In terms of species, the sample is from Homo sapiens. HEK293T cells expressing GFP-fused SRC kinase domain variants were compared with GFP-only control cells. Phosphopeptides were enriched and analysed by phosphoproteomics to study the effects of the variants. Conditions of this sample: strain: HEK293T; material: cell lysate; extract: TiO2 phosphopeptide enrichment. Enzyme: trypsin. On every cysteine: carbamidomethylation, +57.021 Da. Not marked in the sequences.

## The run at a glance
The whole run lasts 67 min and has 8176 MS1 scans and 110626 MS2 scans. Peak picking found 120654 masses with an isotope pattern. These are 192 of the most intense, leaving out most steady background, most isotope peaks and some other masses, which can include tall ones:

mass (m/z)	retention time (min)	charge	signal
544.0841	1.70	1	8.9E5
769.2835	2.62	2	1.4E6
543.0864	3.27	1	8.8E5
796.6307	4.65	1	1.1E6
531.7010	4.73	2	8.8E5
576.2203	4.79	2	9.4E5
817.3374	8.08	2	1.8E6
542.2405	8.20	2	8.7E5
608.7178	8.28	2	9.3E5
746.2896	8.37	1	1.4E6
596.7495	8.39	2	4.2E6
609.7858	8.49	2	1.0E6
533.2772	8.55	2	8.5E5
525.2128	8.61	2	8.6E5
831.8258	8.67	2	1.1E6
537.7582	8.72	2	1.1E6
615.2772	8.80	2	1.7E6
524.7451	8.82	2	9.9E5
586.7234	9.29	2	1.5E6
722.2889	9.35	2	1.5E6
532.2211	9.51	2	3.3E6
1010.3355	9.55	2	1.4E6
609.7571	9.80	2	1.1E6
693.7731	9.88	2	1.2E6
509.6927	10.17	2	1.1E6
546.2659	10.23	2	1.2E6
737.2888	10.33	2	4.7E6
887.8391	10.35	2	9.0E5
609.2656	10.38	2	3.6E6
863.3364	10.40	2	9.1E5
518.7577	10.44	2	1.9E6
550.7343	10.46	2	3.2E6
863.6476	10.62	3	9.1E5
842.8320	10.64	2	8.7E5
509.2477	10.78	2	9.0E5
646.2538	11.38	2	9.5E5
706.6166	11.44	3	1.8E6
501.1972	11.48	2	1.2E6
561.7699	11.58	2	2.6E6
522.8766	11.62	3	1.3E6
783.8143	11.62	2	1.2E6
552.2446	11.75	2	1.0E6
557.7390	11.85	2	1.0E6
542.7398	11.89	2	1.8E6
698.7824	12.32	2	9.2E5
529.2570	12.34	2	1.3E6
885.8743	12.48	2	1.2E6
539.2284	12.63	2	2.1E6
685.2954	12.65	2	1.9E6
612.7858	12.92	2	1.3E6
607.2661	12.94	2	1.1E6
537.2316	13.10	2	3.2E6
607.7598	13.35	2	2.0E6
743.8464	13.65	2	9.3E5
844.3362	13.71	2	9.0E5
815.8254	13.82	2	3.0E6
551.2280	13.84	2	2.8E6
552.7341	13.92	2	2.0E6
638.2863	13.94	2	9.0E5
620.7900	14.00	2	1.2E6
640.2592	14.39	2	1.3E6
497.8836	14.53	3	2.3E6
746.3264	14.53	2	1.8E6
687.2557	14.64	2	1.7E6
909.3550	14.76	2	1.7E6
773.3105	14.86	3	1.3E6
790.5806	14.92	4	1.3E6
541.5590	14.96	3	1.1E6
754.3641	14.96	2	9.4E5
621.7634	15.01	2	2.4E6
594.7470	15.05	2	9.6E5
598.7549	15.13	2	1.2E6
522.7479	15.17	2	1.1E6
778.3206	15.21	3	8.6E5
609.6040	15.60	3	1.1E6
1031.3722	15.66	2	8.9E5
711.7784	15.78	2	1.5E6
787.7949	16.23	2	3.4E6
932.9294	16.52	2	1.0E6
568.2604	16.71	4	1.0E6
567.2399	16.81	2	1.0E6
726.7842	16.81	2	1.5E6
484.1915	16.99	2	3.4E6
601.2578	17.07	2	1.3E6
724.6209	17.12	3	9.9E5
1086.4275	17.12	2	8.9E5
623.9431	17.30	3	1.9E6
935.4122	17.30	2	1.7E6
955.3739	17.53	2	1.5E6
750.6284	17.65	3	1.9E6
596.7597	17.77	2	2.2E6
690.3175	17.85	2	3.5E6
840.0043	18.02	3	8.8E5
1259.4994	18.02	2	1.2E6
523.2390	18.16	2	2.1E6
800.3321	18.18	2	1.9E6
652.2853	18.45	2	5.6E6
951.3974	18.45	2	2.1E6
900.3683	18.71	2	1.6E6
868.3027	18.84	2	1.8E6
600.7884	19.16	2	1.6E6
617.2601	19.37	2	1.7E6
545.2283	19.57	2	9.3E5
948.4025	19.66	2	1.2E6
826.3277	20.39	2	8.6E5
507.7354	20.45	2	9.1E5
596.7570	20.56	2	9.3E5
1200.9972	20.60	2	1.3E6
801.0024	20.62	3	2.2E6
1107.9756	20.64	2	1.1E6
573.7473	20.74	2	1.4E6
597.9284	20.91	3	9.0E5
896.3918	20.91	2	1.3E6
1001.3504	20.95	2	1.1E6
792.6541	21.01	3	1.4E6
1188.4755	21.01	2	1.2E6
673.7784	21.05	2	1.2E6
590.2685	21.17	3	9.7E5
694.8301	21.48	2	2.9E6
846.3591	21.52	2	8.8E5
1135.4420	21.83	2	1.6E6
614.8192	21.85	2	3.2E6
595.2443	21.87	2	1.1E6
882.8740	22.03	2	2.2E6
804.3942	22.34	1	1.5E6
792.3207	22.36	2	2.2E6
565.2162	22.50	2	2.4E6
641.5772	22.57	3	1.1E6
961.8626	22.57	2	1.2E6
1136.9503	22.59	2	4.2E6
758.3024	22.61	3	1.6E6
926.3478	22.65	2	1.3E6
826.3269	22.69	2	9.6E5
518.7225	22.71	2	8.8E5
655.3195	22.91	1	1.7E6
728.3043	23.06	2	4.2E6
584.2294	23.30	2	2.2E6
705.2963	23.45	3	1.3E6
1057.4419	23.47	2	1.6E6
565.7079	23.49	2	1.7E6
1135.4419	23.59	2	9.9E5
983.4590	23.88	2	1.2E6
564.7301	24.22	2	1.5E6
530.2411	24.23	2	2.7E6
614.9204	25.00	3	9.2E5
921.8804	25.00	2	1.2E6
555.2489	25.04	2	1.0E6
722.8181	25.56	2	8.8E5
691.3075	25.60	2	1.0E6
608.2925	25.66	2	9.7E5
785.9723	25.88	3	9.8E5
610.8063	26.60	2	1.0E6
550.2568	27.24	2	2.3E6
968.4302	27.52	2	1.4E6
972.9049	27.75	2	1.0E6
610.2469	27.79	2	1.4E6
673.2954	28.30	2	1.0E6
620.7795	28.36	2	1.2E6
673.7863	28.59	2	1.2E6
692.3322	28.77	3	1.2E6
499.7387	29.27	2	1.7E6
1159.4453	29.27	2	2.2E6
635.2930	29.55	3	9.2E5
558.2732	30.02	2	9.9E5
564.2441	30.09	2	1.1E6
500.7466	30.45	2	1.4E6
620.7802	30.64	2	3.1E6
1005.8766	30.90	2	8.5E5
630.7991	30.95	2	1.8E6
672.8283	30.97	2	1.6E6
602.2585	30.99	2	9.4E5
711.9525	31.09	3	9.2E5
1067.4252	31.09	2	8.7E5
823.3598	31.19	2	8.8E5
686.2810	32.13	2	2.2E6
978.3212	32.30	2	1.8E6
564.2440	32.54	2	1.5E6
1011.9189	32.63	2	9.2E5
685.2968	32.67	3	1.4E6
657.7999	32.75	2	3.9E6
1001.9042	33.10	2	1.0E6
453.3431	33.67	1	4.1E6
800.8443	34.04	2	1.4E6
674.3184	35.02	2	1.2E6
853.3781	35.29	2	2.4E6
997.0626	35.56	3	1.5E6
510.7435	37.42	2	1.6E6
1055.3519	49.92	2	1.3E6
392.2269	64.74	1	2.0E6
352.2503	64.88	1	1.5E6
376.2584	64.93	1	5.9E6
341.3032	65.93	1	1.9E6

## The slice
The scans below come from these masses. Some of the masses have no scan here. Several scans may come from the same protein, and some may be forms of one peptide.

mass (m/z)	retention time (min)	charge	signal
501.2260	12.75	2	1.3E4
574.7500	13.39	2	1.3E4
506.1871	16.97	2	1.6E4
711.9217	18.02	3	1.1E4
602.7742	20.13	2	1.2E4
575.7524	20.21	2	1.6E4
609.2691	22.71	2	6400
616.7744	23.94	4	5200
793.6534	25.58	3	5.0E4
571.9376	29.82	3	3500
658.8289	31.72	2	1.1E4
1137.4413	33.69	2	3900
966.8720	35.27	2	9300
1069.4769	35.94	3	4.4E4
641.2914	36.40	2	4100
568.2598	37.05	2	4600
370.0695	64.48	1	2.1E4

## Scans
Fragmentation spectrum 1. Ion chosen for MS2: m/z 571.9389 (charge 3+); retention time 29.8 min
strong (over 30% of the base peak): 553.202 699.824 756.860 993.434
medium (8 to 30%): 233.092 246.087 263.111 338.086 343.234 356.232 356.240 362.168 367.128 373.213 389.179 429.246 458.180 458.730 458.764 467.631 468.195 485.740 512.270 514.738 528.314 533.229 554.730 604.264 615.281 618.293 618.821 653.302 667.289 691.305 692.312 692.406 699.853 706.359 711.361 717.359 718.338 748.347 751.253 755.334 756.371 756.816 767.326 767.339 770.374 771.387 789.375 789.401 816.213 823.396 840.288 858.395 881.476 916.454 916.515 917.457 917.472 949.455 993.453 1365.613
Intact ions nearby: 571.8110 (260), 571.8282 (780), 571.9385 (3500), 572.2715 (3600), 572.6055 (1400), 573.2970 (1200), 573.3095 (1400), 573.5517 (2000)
What each peak is:
553.202: y3
767.339: y5
993.434: y7
618.293: y9^2+
699.824: y10^2+
756.371: y11^2+
691.305: y10-17^2+
Putative peptide: AMIYNKPETIYY[Phospho]K
Certainty: uncertain
Other possibilities: AMIYNKPETIY[Phospho]YK, outside chance

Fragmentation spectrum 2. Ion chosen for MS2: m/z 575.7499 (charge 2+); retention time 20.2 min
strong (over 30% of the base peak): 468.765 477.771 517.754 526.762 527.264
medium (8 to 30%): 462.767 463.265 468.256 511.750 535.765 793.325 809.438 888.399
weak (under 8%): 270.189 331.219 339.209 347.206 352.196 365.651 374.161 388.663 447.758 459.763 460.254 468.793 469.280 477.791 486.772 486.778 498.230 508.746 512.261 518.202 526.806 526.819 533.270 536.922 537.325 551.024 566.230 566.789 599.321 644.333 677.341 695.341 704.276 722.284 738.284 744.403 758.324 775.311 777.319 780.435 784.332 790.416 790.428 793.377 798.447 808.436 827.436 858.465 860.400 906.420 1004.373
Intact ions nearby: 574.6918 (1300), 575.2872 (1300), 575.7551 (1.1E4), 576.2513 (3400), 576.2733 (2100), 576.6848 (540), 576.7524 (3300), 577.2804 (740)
What each peak is:
498.230: y4
270.189: b2
566.230: b4
1004.373: b8
339.209: b3-98
468.256: b4-98
722.284: b6-98
793.325: b7-98
906.420: b8-98
526.762: precursor-98^2+
527.264: precursor-98^2+ M+1
Putative peptide: RLS[Phospho]ESS[Phospho]ALK
Certainty: probable
Other possibilities: RLS[Phospho]ES[Phospho]SALK, outside chance

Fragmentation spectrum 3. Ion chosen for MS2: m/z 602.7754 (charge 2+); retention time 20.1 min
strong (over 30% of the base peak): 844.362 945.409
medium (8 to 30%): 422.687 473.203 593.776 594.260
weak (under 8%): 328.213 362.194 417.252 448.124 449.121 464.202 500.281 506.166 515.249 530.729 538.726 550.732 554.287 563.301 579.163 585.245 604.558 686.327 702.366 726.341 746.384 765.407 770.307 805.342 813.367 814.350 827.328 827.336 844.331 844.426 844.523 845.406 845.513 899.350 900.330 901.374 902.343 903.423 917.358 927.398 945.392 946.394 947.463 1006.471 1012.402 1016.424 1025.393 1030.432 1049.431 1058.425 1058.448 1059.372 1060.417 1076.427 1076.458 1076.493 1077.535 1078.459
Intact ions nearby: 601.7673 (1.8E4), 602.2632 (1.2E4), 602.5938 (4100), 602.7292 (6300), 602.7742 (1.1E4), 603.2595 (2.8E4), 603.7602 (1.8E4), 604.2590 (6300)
What each peak is:
417.252: y3
844.362: y6
422.687: y6^2+
945.409: y7
473.203: y7^2+
1076.458: y8
538.726: y8^2+
917.358: b7
1030.432: b8
827.336: y6-17
927.398: y7-18
464.202: y7-18^2+
1058.448: y8-18
770.307: b6-18
899.350: b7-18
900.330: b7-17
1012.402: b8-18
593.776: precursor-18^2+
594.260: precursor-17^2+
Putative peptide: KMTPSY[Phospho]EIR
Certainty: probable

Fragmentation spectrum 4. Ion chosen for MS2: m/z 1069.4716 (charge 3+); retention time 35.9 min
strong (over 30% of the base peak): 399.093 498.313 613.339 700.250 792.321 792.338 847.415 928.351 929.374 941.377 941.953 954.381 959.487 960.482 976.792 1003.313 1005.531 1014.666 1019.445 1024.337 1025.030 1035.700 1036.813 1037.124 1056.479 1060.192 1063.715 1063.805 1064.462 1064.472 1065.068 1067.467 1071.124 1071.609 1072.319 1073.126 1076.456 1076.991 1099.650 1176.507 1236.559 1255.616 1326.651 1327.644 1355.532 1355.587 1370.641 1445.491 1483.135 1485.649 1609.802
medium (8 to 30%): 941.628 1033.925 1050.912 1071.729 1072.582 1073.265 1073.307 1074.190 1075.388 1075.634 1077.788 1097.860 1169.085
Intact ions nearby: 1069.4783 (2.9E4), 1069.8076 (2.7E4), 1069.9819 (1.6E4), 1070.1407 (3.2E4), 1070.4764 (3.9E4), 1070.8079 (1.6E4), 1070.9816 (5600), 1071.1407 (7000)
What each peak is: none
Putative peptide: unassigned

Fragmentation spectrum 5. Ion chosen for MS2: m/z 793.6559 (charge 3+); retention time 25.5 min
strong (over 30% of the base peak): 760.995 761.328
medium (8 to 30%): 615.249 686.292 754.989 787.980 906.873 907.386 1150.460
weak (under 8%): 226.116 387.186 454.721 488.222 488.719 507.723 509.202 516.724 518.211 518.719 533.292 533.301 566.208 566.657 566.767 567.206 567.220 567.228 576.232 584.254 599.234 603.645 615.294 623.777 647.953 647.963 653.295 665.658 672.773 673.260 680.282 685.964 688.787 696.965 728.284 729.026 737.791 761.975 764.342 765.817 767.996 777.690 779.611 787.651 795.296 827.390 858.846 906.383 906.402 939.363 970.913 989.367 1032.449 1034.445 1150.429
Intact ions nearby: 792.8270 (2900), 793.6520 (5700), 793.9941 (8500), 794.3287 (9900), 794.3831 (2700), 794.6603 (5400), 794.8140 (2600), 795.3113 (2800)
What each peak is: none
Putative peptide: unassigned

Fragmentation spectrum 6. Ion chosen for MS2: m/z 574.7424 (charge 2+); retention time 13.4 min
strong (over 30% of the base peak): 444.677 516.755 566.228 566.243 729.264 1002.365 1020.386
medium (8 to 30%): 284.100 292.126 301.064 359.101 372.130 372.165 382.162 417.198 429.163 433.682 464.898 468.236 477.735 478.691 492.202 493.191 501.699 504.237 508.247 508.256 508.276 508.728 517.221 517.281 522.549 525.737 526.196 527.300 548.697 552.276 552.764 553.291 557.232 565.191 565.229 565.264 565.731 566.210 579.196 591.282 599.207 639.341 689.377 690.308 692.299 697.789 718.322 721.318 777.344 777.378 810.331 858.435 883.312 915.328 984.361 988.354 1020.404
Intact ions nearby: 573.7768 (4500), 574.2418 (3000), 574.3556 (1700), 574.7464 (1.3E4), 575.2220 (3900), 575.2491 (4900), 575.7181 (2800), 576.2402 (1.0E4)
What each peak is:
591.282: y5
777.344: y7
1020.386: y8
372.130: b2
729.264: b6
915.328: b7
1002.365: b8
501.699: b8^2+
984.361: b8-18
565.731: precursor-18^2+
566.228: precursor-17^2+
Putative peptide: KY[Phospho]GEGNWSK
Certainty: secure

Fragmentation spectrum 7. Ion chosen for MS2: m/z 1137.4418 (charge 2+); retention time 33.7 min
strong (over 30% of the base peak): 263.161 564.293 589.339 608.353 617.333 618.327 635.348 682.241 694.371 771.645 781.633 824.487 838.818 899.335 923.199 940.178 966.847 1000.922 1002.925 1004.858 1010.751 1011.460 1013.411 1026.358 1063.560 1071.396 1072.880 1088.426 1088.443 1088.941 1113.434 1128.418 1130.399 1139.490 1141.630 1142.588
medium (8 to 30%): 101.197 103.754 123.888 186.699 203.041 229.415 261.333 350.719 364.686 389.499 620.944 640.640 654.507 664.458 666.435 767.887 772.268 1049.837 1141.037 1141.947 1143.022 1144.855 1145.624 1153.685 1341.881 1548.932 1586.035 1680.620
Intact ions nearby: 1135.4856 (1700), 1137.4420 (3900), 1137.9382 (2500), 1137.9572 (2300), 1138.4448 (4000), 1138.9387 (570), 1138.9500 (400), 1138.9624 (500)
What each peak is:
1026.358: y8
564.293: b5
635.348: b6
617.333: b6-18
1088.443: precursor-98^2+
1128.418: precursor-18^2+
Putative peptide: LSYLSAPGSEY[Phospho]SMY[Phospho]STDSR
Certainty: outside chance
Other possibilities: LSYLSAPGSEY[Phospho]SMYS[Phospho]TDSR, outside chance; LSYLS[Phospho]APGSEYSMY[Phospho]STDSR, outside chance

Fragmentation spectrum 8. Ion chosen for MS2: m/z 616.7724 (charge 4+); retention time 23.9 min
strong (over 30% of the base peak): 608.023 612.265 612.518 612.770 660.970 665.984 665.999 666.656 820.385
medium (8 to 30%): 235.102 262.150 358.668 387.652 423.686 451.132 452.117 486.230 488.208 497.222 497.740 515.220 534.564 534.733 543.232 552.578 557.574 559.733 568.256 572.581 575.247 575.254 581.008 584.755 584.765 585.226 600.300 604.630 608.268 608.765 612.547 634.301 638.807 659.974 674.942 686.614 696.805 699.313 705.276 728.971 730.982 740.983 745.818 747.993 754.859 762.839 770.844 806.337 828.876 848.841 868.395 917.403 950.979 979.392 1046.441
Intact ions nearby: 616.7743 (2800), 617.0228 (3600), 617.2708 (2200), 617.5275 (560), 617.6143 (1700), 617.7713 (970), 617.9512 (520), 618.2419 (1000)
What each peak is:
262.150: y2
820.385: y7
552.578: y14^3+
604.630: y15^3+
665.984: y17^3+
584.765: y19^4+
358.668: y6-17^2+
534.733: y9-17^2+
770.844: y13-18^2+
451.132: b3-18
452.117: b3-17
745.818: b12-17^2+
979.392: b16-17^2+
612.265: precursor-18^4+
612.518: precursor-17^4+
699.313: internal PPFDNQ
612.770: precursor-17^4+ M+1
Putative peptide: QPY[Phospho]PSRPPFDNQHSQDLDSR
Certainty: probable

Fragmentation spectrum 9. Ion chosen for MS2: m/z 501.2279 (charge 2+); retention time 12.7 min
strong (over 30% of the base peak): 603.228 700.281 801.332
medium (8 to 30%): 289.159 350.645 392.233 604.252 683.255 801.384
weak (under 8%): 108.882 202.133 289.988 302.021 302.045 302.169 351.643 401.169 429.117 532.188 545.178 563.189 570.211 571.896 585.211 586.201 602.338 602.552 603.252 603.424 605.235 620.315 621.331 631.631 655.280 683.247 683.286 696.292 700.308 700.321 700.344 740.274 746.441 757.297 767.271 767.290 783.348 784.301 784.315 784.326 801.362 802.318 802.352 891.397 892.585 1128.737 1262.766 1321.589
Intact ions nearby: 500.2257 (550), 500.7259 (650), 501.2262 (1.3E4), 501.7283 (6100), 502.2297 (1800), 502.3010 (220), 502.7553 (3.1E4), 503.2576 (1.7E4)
What each peak is:
289.159: y2
532.188: y3
603.228: y4
700.281: y5
350.645: y5^2+
801.332: y6
401.169: y6^2+
302.169: b3
586.201: y4-17
683.255: y5-17
784.301: y6-17
429.117: internal AY[Phospho]N
Putative peptide: TVTPAY[Phospho]NR
Certainty: secure

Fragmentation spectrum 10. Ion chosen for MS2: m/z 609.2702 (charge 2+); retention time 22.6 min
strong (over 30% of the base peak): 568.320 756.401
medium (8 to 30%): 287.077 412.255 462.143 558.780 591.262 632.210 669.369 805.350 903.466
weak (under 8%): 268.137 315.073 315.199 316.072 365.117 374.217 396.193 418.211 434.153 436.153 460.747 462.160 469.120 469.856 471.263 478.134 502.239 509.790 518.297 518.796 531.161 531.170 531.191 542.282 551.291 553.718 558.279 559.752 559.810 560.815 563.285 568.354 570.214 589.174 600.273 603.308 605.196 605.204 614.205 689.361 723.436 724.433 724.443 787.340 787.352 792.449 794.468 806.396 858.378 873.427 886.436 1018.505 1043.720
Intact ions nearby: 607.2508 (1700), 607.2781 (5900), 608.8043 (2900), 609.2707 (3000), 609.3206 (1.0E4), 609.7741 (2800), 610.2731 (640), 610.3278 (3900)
What each peak is:
374.217: y3
471.263: y4
568.320: y5
669.369: y6
756.401: y7
903.466: y8
315.073: b2
462.143: b3
551.291: y5-17
886.436: y8-17
531.161: b4-18
632.210: b5-18
287.077: a2
434.153: a3
600.273: precursor-18^2+
478.134: internal Y[Phospho]FS
Putative peptide: AY[Phospho]FSTPPAQR
Certainty: secure

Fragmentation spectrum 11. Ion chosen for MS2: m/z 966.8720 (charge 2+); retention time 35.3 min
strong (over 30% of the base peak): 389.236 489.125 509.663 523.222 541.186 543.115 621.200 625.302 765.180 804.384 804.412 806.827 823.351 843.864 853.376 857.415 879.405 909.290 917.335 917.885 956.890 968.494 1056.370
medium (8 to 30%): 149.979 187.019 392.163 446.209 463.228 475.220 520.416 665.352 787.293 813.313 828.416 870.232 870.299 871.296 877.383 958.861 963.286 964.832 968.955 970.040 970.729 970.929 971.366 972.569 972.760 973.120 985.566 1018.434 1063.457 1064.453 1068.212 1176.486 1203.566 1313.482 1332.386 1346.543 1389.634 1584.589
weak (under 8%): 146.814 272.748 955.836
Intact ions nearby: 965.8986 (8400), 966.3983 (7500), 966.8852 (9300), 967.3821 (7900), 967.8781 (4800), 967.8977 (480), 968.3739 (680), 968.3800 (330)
What each peak is:
870.299: y6
1056.370: y7
1313.482: y9
917.335: y13^2+
877.383: b7
1063.457: b8
917.885: precursor-98^2+
1064.453: b8 M+1
Putative peptide: VPMYEEQWSY[Phospho]YDDK
Certainty: uncertain
Other possibilities: VPMYEEQWSYY[Phospho]DDK, outside chance

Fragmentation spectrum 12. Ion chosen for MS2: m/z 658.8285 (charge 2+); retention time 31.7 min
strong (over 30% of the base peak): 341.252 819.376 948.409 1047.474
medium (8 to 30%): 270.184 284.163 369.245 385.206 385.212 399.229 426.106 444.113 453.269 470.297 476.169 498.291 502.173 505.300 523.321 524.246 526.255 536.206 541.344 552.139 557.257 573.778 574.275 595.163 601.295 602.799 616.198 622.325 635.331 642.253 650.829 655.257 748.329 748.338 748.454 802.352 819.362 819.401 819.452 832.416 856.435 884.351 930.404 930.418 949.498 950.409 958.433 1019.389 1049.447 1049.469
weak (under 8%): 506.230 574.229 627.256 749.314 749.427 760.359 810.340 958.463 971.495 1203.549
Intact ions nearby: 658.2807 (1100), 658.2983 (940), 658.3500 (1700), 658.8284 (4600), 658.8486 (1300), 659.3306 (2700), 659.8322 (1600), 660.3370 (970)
What each peak is:
505.300: y5
748.329: y6
819.362: y7
948.409: y8
1047.474: y9
524.246: y9^2+
573.778: y10^2+
1203.549: y11
270.184: b3
369.245: b4
498.291: b5
802.352: y7-17
930.404: y8-18
341.252: a4
470.297: a5
385.206: internal GVVE
574.275: y10^2+ M+1
Putative peptide: LGVVEAY[Phospho]SGLTK
Certainty: secure

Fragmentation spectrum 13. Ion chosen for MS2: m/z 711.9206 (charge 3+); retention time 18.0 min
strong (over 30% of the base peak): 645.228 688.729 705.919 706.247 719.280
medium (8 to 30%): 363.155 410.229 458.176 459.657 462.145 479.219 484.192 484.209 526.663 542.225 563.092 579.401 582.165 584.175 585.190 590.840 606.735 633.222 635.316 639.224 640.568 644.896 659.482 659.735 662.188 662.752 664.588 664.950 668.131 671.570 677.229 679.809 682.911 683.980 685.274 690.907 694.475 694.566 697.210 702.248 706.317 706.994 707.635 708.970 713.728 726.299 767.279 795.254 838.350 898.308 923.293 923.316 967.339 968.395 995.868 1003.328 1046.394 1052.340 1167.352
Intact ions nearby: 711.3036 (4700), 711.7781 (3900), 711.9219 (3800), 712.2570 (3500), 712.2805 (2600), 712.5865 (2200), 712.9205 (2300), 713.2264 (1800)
What each peak is:
838.350: y5
484.192: y6^2+
719.280: y10^2+
898.308: y12^2+
644.896: y13^3+
582.165: b4
697.210: b5
923.293: b7
462.145: b7^2+
1052.340: b8
526.663: b8^2+
1167.352: b9
584.175: b9^2+
705.919: precursor-18^3+
706.247: precursor-17^3+
Putative peptide: SNHY[Phospho]DPEEDEEY[Phospho]YRK
Certainty: uncertain
Other possibilities: SNHY[Phospho]DPEEDEEYY[Phospho]RK, uncertain

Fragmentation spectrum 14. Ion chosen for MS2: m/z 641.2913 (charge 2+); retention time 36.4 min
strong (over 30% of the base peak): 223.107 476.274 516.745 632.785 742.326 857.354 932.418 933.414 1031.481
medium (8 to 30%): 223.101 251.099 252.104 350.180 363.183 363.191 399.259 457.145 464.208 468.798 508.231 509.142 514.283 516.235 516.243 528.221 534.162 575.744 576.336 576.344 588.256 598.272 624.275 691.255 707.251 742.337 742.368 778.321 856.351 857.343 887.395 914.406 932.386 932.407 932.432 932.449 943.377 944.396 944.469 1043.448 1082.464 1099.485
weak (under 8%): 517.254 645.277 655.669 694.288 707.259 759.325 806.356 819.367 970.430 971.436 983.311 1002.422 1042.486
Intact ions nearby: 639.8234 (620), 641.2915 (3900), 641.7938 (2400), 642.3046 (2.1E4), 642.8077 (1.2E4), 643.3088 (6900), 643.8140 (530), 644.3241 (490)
What each peak is:
363.191: y3
476.274: y4
932.407: y7
1031.481: y8
516.243: y8^2+
251.099: b2
464.208: b4
707.251: b5
914.406: y7-18
223.107: a2
632.785: precursor-17^2+
457.145: internal VNY[Phospho]
Putative peptide: SYVNY[Phospho]VLSEK
Certainty: secure

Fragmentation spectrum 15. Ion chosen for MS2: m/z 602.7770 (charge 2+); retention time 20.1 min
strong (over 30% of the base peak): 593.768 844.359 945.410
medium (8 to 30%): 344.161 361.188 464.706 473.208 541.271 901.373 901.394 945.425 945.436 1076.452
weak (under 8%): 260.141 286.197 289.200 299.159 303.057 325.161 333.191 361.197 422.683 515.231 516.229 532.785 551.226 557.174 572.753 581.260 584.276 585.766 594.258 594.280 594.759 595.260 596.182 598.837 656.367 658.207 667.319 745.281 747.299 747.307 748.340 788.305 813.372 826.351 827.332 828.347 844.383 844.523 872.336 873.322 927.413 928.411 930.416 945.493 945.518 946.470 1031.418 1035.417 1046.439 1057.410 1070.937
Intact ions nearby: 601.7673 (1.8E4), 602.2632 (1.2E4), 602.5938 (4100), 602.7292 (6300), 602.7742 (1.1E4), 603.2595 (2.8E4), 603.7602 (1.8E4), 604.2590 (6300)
The same precursor as scan 3 and at about the same time. Shared peaks include that scan's y6, y6^2+, y7, y7^2+ and y8.
What each peak is:
747.307: y5
844.359: y6
422.683: y6^2+
945.410: y7
473.208: y7^2+
1076.452: y8
260.141: b2
361.188: b3
788.305: b6
826.351: y6-18
827.332: y6-17
344.161: b3-17
333.191: a3
593.768: precursor-18^2+
594.258: precursor-17^2+
594.759: precursor-17^2+ M+1
595.260: precursor-17^2+ M+2
Putative peptide: KMTPSY[Phospho]EIR
Certainty: secure

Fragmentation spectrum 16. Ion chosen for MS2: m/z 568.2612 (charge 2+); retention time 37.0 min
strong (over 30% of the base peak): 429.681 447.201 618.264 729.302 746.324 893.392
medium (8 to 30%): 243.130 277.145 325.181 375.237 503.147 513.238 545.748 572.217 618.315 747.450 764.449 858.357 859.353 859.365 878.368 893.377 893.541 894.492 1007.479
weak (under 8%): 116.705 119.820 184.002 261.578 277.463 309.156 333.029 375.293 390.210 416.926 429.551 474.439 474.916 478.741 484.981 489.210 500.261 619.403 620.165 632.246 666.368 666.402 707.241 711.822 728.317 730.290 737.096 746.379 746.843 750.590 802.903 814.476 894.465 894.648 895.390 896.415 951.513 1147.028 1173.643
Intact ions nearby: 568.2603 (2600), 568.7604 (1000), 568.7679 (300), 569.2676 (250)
What each peak is:
375.237: y3
618.264: y4
746.324: y5
893.392: y6
447.201: y6^2+
243.130: b2
390.210: b3
728.317: y5-18
729.302: y5-17
632.246: internal LFQY[Phospho]
Putative peptide: ELFQY[Phospho]ISR
Certainty: uncertain

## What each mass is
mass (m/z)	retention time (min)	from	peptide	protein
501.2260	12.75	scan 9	TVTPAY[Phospho]NR	TJP1
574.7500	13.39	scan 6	KY[Phospho]GEGNWSK	TERF1
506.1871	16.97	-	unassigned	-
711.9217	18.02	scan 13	SNHY[Phospho]DPEEDEEY[Phospho]YRK (site uncertain)	TJP1
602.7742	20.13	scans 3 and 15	KMTPSY[Phospho]EIR	DHX9
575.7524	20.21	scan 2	RLS[Phospho]ESS[Phospho]ALK (site uncertain)	WRNIP1
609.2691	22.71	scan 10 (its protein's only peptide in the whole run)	AY[Phospho]FSTPPAQR	MMACHC (rests on one peptide)
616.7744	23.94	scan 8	QPY[Phospho]PSRPPFDNQHSQDLDSR	TJP1
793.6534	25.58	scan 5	unassigned	-
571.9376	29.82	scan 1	AMIYNKPETIYY[Phospho]K (site uncertain)	BRD7
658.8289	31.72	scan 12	LGVVEAY[Phospho]SGLTK	DHX9
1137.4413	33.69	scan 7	LSYLSAPGSEY[Phospho]SMY[Phospho]STDSR (only a guess)	TJP1, if the peptide is right
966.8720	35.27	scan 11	VPMYEEQWSY[Phospho]YDDK (site uncertain)	TJP1
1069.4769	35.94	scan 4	unassigned	-
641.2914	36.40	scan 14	SYVNY[Phospho]VLSEK	TERF1
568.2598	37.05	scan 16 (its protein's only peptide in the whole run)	ELFQY[Phospho]ISR (only a guess)	IFT46, if the peptide is right (rests on one peptide)
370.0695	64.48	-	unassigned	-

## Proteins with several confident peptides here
- Scans 3, 12 and 15: 2 peptides of ATP-dependent RNA helicase A (DHX9, Q08211). These scans cover residues 16-24 and 253-264 of its 1270 residues.
- Scans 6 and 14: 2 peptides of Telomeric repeat-binding factor 1 (TERF1, P54274). These scans cover residues 242-251 and 397-405 of its 439 residues.
- Scans 8, 9, 11 and 13: 4 peptides of Tight junction protein 1 (TJP1, Q07157). These scans cover residues 1084-1117, 1343-1357 and 1519-1526 of its 1748 residues. Scan 7 may belong here too.